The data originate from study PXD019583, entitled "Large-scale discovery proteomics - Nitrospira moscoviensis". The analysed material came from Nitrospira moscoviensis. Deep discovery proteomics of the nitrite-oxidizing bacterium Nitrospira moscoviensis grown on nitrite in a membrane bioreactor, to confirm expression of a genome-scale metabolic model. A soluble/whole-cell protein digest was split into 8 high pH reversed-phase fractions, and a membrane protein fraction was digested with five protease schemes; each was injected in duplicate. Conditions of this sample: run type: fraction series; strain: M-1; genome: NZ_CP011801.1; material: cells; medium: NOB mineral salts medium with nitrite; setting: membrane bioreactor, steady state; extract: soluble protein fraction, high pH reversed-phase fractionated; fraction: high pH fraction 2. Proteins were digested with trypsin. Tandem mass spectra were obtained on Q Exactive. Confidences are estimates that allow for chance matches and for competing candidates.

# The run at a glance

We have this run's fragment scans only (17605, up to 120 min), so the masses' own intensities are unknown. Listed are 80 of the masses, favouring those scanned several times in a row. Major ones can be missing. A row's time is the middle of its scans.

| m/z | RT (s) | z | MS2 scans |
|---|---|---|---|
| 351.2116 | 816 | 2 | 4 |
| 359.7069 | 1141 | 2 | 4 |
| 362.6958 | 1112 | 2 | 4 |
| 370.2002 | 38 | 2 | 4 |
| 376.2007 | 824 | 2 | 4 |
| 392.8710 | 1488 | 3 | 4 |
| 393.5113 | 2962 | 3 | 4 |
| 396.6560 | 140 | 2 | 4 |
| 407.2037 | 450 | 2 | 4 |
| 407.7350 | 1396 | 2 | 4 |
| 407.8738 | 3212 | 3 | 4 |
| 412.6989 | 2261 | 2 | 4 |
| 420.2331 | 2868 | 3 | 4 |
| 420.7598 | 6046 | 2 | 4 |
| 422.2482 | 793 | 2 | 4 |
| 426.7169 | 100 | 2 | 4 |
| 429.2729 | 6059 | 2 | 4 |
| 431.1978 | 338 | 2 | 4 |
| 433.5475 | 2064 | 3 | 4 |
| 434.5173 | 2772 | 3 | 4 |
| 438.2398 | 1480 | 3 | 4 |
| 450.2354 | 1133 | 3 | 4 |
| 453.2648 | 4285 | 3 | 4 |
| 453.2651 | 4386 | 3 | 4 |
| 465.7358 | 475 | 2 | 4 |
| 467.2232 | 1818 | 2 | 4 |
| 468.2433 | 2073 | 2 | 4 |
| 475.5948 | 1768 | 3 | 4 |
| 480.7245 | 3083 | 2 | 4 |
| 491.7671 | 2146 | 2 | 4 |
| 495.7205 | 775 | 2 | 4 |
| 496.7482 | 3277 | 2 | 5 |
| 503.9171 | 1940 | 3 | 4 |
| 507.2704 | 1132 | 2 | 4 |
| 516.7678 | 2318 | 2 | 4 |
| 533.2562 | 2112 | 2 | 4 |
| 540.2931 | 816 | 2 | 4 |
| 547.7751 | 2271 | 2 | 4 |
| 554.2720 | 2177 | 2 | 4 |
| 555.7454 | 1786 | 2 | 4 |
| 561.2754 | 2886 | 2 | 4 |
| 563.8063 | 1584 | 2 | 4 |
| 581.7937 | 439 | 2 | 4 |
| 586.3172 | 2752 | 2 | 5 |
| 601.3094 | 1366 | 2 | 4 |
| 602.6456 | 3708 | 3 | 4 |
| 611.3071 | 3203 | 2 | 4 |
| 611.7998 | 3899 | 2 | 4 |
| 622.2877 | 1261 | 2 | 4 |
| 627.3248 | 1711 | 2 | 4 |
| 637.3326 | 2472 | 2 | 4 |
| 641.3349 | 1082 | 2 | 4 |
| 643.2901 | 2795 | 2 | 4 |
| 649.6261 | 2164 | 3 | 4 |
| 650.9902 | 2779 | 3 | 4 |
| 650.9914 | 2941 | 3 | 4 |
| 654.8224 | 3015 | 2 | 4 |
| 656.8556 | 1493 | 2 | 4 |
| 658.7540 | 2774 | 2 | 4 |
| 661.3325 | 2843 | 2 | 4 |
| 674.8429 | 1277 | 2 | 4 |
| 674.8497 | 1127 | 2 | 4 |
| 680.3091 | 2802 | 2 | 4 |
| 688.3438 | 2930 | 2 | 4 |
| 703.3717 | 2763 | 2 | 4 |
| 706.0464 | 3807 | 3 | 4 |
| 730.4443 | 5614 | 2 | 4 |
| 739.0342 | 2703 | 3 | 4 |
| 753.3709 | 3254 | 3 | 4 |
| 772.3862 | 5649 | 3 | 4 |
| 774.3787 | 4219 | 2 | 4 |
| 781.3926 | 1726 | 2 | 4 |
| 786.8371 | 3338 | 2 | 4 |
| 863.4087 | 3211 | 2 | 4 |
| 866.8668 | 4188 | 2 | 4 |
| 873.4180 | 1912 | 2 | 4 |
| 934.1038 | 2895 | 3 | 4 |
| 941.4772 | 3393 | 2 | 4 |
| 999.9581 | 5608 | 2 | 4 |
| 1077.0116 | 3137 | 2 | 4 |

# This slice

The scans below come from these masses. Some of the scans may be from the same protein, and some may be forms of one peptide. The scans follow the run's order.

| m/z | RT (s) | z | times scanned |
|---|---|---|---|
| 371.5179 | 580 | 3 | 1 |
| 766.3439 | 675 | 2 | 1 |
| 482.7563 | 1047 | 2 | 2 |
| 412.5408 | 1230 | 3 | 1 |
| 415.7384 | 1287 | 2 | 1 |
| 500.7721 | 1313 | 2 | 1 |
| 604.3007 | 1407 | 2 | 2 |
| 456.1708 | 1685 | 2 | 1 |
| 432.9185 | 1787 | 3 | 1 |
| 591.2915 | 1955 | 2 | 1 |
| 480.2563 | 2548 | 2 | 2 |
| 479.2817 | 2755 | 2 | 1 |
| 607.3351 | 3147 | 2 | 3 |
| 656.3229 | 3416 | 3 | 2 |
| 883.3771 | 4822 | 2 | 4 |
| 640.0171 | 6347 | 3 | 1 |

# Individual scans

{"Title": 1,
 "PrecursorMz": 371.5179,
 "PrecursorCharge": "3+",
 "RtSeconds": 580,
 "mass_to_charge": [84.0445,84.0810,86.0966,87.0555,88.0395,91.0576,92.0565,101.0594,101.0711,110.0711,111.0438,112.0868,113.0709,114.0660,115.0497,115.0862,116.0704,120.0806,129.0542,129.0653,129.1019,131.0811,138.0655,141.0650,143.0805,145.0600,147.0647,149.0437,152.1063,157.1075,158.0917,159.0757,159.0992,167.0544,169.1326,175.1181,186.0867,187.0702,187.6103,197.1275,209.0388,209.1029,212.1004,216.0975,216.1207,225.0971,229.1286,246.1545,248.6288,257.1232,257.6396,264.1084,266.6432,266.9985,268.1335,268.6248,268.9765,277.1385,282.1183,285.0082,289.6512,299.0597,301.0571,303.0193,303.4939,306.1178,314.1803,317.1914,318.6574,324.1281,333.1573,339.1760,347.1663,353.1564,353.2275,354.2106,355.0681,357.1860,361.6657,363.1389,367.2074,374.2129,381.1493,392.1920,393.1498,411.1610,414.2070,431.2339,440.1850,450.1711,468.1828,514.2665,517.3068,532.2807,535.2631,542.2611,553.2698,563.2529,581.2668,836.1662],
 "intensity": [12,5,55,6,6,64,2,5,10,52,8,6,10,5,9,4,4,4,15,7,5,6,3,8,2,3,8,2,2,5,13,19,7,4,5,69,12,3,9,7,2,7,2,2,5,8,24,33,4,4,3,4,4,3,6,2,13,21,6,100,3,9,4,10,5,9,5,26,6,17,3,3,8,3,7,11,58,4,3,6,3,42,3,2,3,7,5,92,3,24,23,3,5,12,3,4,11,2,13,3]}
Peak assignments: imm. L/I = 86.0966, internal GG-CO = 87.0555, a1 = 88.0395, internal GA-CO = 101.0711, imm. H = 110.0711, imm. R-NH3 = 112.0868, internal GG = 115.0497, internal AA-CO = 115.0862, internal GA = 129.0653, internal AA = 143.0805, internal SG = 145.0600, y1-H2O = 157.1075, y1-NH3 = 158.0917, a2 = 159.0757, y3(2+) = 159.0992, y1 = 175.1181, internal GGA = 186.0867, b2 = 187.0702, y4(2+) = 187.6103, internal AH = 209.1029, internal TGG = 216.0975, y5(2+) = 216.1207, internal HS = 225.0971, y2-NH3 = 229.1286, y2 = 246.1545, internal GGAA = 257.1232, y6-H2O(2+) = 257.6396, internal HSG-H2O = 264.1084, y6(2+) = 266.6432, internal HSG = 282.1183, b3-H2O = 306.1178, y7-H2O(2+) = 314.1803, y3 = 317.1914, b3 = 324.1281, internal AHSG = 353.1564, y4-NH3 = 357.1860, y4 = 374.2129, b4-H2O = 393.1498, b4 = 411.1610, y5-NH3 = 414.2070, y5 = 431.2339, a5 = 440.1850, b5-H2O = 450.1711, b5 = 468.1828, y6-H2O = 514.2665, y6 = 532.2807, a6 = 553.2698, b6-H2O = 563.2529, b6 = 581.2668
Peptide: DAHSGLTGGAAR
Est. probability: 0.99
Source protein: Putative Peptidase M20 (NITMOv2_4593, A0A0K2GJ51)

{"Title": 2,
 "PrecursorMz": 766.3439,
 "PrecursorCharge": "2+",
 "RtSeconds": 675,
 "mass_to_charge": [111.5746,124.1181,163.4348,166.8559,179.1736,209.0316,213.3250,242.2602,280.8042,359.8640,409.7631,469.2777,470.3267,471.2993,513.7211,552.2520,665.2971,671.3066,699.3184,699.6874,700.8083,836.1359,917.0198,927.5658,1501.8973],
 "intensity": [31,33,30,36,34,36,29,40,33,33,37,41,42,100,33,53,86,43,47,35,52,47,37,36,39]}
Peak assignments: no assignments
Peptide: none found

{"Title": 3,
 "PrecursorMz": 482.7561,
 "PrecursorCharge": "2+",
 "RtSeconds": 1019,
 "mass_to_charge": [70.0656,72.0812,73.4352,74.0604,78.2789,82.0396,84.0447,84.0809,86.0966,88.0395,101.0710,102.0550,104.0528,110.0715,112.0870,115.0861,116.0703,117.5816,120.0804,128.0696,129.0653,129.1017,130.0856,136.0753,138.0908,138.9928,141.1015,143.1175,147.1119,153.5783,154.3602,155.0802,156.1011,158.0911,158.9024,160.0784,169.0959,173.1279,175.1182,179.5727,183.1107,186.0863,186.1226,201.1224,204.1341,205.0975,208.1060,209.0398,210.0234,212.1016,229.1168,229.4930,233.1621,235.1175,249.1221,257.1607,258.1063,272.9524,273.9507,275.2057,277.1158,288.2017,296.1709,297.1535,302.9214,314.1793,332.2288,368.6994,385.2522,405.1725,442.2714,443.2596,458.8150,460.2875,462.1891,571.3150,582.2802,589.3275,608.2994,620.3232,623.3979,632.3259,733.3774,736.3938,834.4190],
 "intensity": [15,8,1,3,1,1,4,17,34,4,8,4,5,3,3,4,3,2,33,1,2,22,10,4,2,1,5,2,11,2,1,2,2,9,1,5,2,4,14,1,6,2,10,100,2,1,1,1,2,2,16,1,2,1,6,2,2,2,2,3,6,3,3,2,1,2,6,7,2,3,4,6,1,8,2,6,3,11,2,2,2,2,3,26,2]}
Peak assignments: imm. E-H2O = 84.0447, imm. K-NH3 = 84.0809, imm. L/I = 86.0966, a1 = 88.0395, imm. Q = 101.0710, imm. E = 102.0550, imm. F = 120.0804, y1-H2O = 129.1017, y1-NH3 = 130.0856, y1 = 147.1119, internal QG-CO = 158.0911, internal QG = 186.0863, internal GK = 186.1226, a2 = 201.1224, b2 = 229.1168, internal FE-CO = 249.1221, internal EQ = 258.1063, y2 = 275.2057, internal FE = 277.1158, internal QGK = 314.1793, y3 = 332.2288, y6(2+) = 368.6994, internal FEQ = 405.1725, y4-H2O = 442.2714, y4-NH3 = 443.2596, y4 = 460.2875, y5-H2O = 571.3150, y5 = 589.3275, y6 = 736.3938
Peptide: DLFEQGKK
Est. probability: 0.99
Source protein: ATP-dependent zinc metalloprotease FtsH (ftsH, A0A0K2GB75)

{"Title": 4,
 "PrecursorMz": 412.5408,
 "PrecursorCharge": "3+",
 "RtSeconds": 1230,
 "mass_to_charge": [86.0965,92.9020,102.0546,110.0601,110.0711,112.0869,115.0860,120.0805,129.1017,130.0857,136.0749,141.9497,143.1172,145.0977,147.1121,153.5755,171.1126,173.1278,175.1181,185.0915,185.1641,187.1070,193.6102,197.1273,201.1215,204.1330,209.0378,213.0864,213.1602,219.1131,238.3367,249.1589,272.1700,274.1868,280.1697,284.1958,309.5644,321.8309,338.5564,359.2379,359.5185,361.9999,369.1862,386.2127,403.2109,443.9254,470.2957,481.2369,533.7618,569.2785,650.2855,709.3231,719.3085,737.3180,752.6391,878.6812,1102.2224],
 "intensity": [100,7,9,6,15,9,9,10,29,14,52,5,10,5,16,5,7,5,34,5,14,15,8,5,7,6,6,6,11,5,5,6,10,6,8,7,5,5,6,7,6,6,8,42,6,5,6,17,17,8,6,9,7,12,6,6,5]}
Peak assignments: imm. L/I = 86.0965, imm. R-NH3 = 112.0869, imm. Y = 136.0749, internal SI-CO = 173.1278, y1 = 175.1181, y3(2+) = 193.6102, internal SI = 201.1215, y3-NH3 = 369.1862, y3 = 386.2127, b6 = 650.2855, a7 = 709.3231, b7-H2O = 719.3085, b7 = 737.3180
Peptide: TDRYGGSIPNR
Est. probability: 0.90
Source protein: N-ethylmaleimide reductase (nemA, A0A0K2G676)

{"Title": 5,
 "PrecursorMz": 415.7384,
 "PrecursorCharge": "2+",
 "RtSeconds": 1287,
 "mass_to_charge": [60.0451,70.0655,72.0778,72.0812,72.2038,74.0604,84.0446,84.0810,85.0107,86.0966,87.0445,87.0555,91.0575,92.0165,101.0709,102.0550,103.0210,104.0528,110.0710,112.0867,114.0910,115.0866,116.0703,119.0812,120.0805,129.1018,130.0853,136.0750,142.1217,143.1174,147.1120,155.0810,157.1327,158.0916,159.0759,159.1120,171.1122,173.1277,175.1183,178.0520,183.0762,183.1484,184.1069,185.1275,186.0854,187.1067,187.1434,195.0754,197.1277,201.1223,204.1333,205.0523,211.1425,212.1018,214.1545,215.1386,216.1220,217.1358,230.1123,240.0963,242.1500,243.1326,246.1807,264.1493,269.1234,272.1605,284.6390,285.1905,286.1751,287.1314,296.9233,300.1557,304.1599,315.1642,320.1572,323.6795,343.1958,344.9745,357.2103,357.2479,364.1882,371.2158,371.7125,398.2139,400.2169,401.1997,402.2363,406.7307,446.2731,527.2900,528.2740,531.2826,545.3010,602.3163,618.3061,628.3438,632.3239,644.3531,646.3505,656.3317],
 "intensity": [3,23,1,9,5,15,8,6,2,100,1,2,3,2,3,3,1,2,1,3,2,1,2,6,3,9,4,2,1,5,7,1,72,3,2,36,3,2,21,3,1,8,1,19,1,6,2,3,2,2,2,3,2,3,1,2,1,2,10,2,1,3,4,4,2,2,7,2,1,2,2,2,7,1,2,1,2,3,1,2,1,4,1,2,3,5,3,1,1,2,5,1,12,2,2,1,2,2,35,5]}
Peak assignments: no assignments
Peptide: no confident match

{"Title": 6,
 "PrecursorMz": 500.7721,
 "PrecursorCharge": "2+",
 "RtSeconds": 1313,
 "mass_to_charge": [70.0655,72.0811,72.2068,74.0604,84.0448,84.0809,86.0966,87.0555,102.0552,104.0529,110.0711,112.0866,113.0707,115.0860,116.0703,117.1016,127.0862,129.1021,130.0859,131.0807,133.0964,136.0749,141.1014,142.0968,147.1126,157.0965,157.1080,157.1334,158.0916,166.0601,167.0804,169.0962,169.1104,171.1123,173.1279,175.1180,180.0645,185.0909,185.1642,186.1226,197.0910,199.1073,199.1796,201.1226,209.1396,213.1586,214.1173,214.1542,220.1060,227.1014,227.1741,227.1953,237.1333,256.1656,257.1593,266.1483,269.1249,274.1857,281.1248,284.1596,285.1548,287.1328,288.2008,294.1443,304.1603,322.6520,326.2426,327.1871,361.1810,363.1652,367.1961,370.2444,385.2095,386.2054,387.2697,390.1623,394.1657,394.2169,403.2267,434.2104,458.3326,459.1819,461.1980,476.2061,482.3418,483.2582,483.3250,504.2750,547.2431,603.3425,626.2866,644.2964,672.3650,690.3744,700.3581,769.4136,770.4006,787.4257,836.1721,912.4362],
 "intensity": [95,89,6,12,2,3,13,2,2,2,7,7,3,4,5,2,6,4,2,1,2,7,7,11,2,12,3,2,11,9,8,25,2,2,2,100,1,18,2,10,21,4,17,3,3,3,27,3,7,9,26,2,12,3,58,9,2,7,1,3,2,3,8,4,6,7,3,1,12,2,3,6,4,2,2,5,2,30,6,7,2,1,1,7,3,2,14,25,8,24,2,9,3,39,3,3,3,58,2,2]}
Peak assignments: imm. P = 70.0655, imm. V = 72.0811, imm. T = 74.0604, imm. E-H2O = 84.0448, imm. N = 87.0555, imm. E = 102.0552, imm. R-NH3 = 112.0866, internal PS-CO = 157.0965, y1-H2O = 157.1080, y1-NH3 = 158.0916, internal PS-H2O = 167.0804, internal VT-CO = 173.1279, y1 = 175.1180, internal PS = 185.0909, a2 = 186.1226, b2-NH3 = 197.0910, internal VT = 201.1226, b2 = 214.1173, internal PSV-H2O = 266.1483, internal PSV = 284.1596, y2-NH3 = 287.1328, b3-NH3 = 294.1443, y2 = 304.1603, y7-H2O(2+) = 385.2095, y3-NH3 = 386.2054, y7(2+) = 394.2169, y3 = 403.2267, y4 = 504.2750, y5 = 603.3425, y6-H2O = 672.3650, y6 = 690.3744, y7-H2O = 769.4136, y7-NH3 = 770.4006, y7 = 787.4257
Peptide: VNPSVTVER
Est. probability: 0.99
Source protein: Putative Peptidase M20 (NITMOv2_4593, A0A0K2GJ51)
Another precursor seems to contribute: VHPEYAGTPADGER (3+), giving b2 = 237.1333, y3 = 361.1810, y4 = 476.2061, y5 = 547.2431, b5 = 626.2866, y6 = 644.2964

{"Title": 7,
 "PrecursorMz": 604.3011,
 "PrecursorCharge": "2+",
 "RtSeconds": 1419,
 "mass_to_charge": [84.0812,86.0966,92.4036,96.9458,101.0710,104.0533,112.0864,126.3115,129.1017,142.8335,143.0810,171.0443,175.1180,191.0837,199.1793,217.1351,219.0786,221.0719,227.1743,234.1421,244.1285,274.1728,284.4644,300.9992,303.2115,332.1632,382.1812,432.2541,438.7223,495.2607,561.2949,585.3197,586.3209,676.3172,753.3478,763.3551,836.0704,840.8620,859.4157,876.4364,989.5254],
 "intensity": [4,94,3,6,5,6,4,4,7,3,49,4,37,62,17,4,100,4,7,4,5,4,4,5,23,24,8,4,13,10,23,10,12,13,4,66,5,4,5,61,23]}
Peak assignments: imm. K-NH3 = 84.0812, imm. L/I = 86.0966, imm. M = 104.0533, imm. R-NH3 = 112.0864, y1 = 175.1180, a2 = 191.0837, internal IL-CO = 199.1793, b2 = 219.0786, internal IL = 227.1743, y2 = 303.2115, b3 = 332.1632, y6(2+) = 382.1812, y3 = 432.2541, y7(2+) = 438.7223, y8(2+) = 495.2607, y4 = 561.2949, y5 = 676.3172, y6 = 763.3551, y7-NH3 = 859.4157, y7 = 876.4364, y8 = 989.5254
Peptide: SMILSDEEKR
Est. probability: 0.99
Source protein: ATP-dependent zinc metalloprotease FtsH (ftsH, A0A0K2GB75)

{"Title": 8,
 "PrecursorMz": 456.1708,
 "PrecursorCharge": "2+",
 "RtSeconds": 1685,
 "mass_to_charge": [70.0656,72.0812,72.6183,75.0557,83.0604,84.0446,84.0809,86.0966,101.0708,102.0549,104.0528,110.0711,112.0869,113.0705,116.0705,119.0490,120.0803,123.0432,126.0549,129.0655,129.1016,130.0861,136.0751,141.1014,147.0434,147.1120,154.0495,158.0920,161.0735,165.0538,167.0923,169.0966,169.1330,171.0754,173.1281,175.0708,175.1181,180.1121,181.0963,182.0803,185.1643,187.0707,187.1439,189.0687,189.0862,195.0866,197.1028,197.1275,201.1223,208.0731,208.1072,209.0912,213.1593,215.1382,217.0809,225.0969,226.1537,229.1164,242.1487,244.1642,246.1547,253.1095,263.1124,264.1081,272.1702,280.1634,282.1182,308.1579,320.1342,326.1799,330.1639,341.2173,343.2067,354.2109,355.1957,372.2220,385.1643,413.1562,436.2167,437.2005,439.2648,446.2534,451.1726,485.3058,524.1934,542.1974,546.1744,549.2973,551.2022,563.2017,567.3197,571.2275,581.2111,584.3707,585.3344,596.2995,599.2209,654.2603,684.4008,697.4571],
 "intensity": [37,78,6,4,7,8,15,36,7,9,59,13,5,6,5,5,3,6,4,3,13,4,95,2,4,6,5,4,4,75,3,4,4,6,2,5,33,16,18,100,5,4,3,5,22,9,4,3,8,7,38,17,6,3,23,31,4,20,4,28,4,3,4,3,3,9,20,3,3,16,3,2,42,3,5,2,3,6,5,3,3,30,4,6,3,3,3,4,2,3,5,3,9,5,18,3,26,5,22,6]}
Peak assignments: no assignments
Peptide: not identified

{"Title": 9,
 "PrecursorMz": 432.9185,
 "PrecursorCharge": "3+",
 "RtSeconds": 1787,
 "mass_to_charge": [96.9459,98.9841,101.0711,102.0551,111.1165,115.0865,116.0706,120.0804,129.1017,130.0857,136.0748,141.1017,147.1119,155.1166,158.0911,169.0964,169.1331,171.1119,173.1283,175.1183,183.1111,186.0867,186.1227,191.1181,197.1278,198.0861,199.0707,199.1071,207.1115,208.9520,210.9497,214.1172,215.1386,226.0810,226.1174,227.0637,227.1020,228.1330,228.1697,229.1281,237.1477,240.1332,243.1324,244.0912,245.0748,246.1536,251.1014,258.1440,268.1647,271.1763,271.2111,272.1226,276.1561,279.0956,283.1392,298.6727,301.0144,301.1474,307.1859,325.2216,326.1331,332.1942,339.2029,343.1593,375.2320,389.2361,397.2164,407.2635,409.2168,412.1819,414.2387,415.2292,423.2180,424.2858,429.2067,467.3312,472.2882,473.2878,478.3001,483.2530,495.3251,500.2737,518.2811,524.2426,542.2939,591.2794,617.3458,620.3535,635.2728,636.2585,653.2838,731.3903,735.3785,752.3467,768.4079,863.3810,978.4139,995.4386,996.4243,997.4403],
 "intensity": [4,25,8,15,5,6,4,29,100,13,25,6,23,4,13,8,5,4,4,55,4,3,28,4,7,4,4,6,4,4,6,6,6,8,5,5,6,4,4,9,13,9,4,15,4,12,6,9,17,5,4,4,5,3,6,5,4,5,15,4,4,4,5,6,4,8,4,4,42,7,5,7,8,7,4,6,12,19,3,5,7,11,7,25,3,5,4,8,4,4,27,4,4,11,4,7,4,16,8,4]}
Peak assignments: imm. E = 102.0551, y1-H2O = 129.1017, y1-NH3 = 130.0857, y1 = 147.1119, b2 = 228.1697, y2-H2O = 258.1440, y2 = 276.1561, b3 = 325.2216, b7-NH3(2+) = 332.1942, y3 = 389.2361, b4-NH3 = 407.2635, b4 = 424.2858, a5 = 467.3312, b5-NH3 = 478.3001, b5 = 495.3251, y4-H2O = 500.2737, y4 = 518.2811, y5 = 617.3458, y6 = 731.3903
Peptide: KVPVAANVELEK
Est. probability: 0.90
Source protein: ATP-dependent zinc metalloprotease FtsH (ftsH, A0A0K2GB75)
Another precursor seems to contribute: IGKDQVEDYAR (3+), giving b2 = 171.1119, y1 = 175.1183, y2 = 246.1536, y3 = 409.2168, y4 = 524.2426, b5 = 542.2939, y5 = 653.2838, y8 = 995.4386

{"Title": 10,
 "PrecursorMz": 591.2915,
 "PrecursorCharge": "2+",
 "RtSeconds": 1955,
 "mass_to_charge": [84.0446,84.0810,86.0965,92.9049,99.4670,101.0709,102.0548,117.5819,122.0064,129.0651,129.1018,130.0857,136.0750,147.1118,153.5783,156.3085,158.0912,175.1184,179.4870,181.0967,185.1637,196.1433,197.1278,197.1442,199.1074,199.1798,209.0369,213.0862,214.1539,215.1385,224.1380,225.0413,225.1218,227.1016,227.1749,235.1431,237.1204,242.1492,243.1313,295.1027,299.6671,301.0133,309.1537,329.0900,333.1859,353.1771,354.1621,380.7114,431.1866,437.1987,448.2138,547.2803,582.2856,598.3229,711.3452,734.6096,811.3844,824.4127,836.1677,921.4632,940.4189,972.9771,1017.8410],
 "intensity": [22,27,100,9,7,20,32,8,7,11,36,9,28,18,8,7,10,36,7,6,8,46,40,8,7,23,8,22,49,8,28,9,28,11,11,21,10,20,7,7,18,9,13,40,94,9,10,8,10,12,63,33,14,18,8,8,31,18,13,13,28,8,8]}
Peak assignments: imm. E-H2O = 84.0446, imm. L/I = 86.0965, a1 = 101.0709, imm. E = 102.0548, imm. Y = 136.0750, y1-NH3 = 158.0912, y1 = 175.1184, a2 = 214.1539, internal LE-CO = 215.1385, b2-H2O = 224.1380, b2-NH3 = 225.1218, b2 = 242.1492, internal LE = 243.1313, y3 = 333.1859, b3-H2O = 353.1771, b3-NH3 = 354.1621, y4-NH3 = 431.1866, y4 = 448.2138, y5 = 547.2803, parent-H2O(2+) = 582.2856, y7 = 811.3844, y8 = 940.4189
Peptide: QLETYVN(deam)SAR
Est. probability: 0.99
Source protein: Putative Peptidase M20 (NITMOv2_4593, A0A0K2GJ51)

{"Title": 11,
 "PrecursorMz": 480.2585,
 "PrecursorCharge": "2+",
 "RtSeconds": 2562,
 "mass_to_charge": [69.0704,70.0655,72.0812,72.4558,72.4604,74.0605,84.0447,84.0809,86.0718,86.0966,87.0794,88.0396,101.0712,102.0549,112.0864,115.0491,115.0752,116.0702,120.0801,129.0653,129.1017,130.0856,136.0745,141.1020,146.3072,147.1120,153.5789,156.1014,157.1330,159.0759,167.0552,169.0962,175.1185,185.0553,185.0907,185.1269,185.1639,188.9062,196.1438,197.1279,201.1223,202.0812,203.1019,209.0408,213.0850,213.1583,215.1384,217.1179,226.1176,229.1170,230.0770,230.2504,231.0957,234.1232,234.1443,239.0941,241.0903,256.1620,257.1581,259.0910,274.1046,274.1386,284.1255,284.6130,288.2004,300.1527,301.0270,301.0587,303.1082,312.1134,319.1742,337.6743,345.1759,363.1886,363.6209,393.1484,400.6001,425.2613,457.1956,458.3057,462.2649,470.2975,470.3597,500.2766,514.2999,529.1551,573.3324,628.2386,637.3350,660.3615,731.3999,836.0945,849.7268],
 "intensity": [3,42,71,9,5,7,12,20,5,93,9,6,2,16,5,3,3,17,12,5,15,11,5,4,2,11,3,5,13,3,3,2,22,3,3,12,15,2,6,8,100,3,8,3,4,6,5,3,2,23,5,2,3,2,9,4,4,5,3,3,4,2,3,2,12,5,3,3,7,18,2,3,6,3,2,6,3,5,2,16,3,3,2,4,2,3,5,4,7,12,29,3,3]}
Peak assignments: imm. V = 72.0812, imm. L/I = 86.0966, a1 = 88.0396, imm. R-NH3 = 112.0864, internal IA-CO = 157.1330, internal AS = 159.0759, y1 = 175.1185, internal IA = 185.1269, internal LV-CO = 185.1639, a2 = 201.1223, internal LV = 213.1583, b2 = 229.1170, y2-NH3 = 257.1581, b3 = 300.1527, y4 = 458.3057, y5 = 573.3324, y6 = 660.3615, y7 = 731.3999
Peptide: DIASDALVR
Est. probability: 0.98
Source protein: Transcriptional regulatory protein DevR (DosR) (devR, A0A0K2G7M3)

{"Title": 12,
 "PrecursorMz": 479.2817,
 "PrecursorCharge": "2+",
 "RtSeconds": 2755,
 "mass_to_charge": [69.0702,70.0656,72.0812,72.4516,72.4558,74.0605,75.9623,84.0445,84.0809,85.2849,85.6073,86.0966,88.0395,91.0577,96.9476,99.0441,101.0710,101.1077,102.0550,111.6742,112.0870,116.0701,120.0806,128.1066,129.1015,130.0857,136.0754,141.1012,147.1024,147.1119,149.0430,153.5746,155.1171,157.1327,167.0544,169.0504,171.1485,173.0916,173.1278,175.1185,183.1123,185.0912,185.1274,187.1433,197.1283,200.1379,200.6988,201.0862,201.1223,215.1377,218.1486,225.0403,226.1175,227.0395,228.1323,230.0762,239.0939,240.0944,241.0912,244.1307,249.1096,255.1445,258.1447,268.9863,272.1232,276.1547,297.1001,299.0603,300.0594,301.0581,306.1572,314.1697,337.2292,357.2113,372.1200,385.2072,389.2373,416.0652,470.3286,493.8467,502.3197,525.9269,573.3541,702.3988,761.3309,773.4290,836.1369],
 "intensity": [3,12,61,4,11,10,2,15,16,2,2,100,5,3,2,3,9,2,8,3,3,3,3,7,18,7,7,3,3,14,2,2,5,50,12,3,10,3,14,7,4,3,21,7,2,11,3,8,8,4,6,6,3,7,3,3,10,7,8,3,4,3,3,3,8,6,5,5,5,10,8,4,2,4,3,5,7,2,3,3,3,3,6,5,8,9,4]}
Peak assignments: imm. E-H2O = 84.0445, imm. K-NH3 = 84.0809, imm. L/I = 86.0966, imm. K = 101.1077, imm. E = 102.0550, y1-H2O = 129.1015, y1-NH3 = 130.0857, y1 = 147.1119, a2 = 157.1327, b2 = 185.1274, y2-H2O = 258.1447, internal AEA = 272.1232, y2 = 276.1547, internal LAE = 314.1697, a4 = 357.2113, b4 = 385.2072, y3 = 389.2373, y4 = 502.3197, y5 = 573.3541, y6 = 702.3988, y7 = 773.4290
Peptide: ALAEALLEK
Est. probability: 0.99
Source protein: ATP-dependent zinc metalloprotease FtsH (ftsH, A0A0K2GB75)

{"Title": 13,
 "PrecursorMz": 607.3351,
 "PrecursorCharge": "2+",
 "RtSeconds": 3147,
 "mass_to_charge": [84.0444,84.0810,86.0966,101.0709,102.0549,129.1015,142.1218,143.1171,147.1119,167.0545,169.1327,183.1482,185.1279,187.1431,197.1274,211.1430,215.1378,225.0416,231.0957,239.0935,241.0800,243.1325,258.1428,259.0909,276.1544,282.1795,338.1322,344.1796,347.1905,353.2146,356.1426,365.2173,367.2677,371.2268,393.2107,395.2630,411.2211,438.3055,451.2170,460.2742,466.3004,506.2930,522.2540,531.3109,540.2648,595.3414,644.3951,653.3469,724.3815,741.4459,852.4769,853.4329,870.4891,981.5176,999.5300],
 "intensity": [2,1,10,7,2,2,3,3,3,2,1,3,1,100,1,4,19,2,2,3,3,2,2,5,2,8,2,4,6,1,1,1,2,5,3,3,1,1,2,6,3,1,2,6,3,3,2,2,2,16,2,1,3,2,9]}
Peak assignments: imm. E-H2O = 84.0444, imm. K-NH3 = 84.0810, imm. L/I = 86.0966, imm. E = 102.0549, y1-H2O = 129.1015, y1 = 147.1119, internal PL-CO = 183.1482, internal LA = 185.1279, a2 = 187.1431, b2-H2O = 197.1274, internal PL = 211.1430, b2 = 215.1378, internal EE-CO = 231.0957, internal EE-H2O = 241.0800, internal IE = 243.1325, y2-H2O = 258.1428, internal EE = 259.0909, y2 = 276.1544, internal PLA = 282.1795, internal EEP-H2O = 338.1322, b3 = 344.1796, y3 = 347.1905, internal EEP = 356.1426, y7(2+) = 371.2268, internal PLAL = 395.2630, internal EPLA = 411.2211, y4 = 460.2742, internal PLALA = 466.3004, y5 = 531.3109, internal PLALAE = 595.3414, y6 = 644.3951, y7 = 741.4459, y8-H2O = 852.4769, y8 = 870.4891, y9-H2O = 981.5176, y9 = 999.5300
Peptide: TIEEPLALAEK
Est. probability: 0.99
Source protein: Adenosylcobinamide kinase (cobP, A0A0K2GAN4)

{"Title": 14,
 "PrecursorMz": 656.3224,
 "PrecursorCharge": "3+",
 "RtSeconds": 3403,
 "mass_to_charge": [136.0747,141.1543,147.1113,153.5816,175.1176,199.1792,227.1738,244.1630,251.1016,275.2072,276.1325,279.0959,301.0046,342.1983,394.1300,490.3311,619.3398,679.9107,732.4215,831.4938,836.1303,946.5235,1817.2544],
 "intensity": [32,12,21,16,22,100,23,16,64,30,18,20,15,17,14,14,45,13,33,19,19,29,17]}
Peak assignments: imm. Y = 136.0747, y1 = 147.1113, a2 = 199.1792, b2 = 227.1738, internal DY-CO = 251.1016, y2 = 275.2072, internal DY = 279.0959, b3 = 342.1983, y5 = 619.3398, y6 = 732.4215, y7 = 831.4938, y8 = 946.5235
Peptide: LLDYDSDAQDVITQDKK
Est. probability: 0.99
Source protein: Protein HflC (hflC, A0A0K2GHW4)

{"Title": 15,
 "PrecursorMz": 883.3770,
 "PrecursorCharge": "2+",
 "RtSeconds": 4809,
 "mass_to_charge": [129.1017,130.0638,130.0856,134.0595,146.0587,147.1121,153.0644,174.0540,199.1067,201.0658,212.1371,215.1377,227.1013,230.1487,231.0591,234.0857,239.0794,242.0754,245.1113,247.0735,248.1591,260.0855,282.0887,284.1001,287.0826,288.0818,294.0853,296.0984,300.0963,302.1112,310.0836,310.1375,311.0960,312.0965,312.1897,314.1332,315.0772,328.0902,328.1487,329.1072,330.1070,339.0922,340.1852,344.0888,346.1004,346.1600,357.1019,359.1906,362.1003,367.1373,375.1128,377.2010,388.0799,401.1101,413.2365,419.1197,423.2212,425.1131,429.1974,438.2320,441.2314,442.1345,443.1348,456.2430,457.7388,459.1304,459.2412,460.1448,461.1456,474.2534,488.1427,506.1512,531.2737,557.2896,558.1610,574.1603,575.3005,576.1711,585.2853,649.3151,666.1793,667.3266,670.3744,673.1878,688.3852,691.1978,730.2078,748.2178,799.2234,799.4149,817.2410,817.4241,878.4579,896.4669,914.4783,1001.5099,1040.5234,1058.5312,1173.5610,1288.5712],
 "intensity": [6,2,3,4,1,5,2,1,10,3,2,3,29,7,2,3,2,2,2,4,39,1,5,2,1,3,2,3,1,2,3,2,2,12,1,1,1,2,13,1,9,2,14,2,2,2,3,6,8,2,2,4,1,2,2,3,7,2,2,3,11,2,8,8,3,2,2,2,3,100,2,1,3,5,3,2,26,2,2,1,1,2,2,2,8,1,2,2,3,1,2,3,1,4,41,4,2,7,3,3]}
Peak assignments: no assignments
Peptide: not identified

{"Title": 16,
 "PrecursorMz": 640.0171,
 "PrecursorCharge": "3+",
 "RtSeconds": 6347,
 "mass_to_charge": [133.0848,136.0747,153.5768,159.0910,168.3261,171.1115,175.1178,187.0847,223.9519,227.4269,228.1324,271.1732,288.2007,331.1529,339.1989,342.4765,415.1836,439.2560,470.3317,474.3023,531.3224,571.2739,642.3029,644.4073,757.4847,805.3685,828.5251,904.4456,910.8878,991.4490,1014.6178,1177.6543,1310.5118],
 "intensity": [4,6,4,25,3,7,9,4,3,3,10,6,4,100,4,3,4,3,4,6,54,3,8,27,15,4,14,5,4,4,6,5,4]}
Peak assignments: imm. Y = 136.0747, imm. W = 159.0910, b2 = 171.1115, y1 = 175.1178, b3 = 228.1324, y2-NH3 = 271.1732, y2 = 288.2007, y4 = 474.3023, y5 = 531.3224, b7 = 642.3029, y6 = 644.4073, y7 = 757.4847, y8 = 828.5251, b9 = 904.4456, y9 = 1014.6178, y10 = 1177.6543
Peptide: VAGVADEVYWAILGSVLR
Est. probability: 0.99
Source protein: Adenosylcobinamide kinase (cobP, A0A0K2GAN4)

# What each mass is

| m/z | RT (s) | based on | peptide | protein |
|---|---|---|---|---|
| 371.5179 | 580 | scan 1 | DAHSGLTGGAAR | Putative Peptidase M20 (A0A0K2GJ51) |
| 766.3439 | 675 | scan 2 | unassigned | - |
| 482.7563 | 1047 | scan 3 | DLFEQGKK | ftsH |
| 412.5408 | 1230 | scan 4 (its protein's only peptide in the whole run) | TDRYGGSIPNR | nemA (rests on one peptide) |
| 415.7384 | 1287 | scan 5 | unassigned | - |
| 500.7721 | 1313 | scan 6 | VNPSVTVER | Putative Peptidase M20 (A0A0K2GJ51) |
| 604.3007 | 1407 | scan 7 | SMILSDEEKR | ftsH |
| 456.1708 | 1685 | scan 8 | unassigned | - |
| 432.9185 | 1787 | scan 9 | KVPVAANVELEK | ftsH |
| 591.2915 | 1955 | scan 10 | QLETYVN(deam)SAR | Putative Peptidase M20 (A0A0K2GJ51) |
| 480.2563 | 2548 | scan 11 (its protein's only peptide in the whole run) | DIASDALVR | devR (rests on one peptide) |
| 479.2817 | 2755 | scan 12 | ALAEALLEK | ftsH |
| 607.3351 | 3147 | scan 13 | TIEEPLALAEK | cobP |
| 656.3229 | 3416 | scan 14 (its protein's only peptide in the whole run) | LLDYDSDAQDVITQDKK | hflC (rests on one peptide) |
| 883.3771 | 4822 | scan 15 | unassigned | - |
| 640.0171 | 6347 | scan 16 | VAGVADEVYWAILGSVLR | cobP |

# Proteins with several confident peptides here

- Scans 1, 6 and 10: 3 peptides of Putative Peptidase M20 (NITMOv2_4593, A0A0K2GJ51). These scans cover residues 6-15, 210-221 and 349-357 of its 455 residues.
- Scans 3, 7, 9 and 12: 4 peptides of ATP-dependent zinc metalloprotease FtsH (ftsH, A0A0K2GB75). These scans cover residues 237-244, 339-350, 402-411 and 573-581 of its 603 residues.
- Scans 13 and 16: 2 peptides of Adenosylcobinamide kinase (cobP, A0A0K2GAN4). These scans cover residues 63-73 and 155-172 of its 187 residues.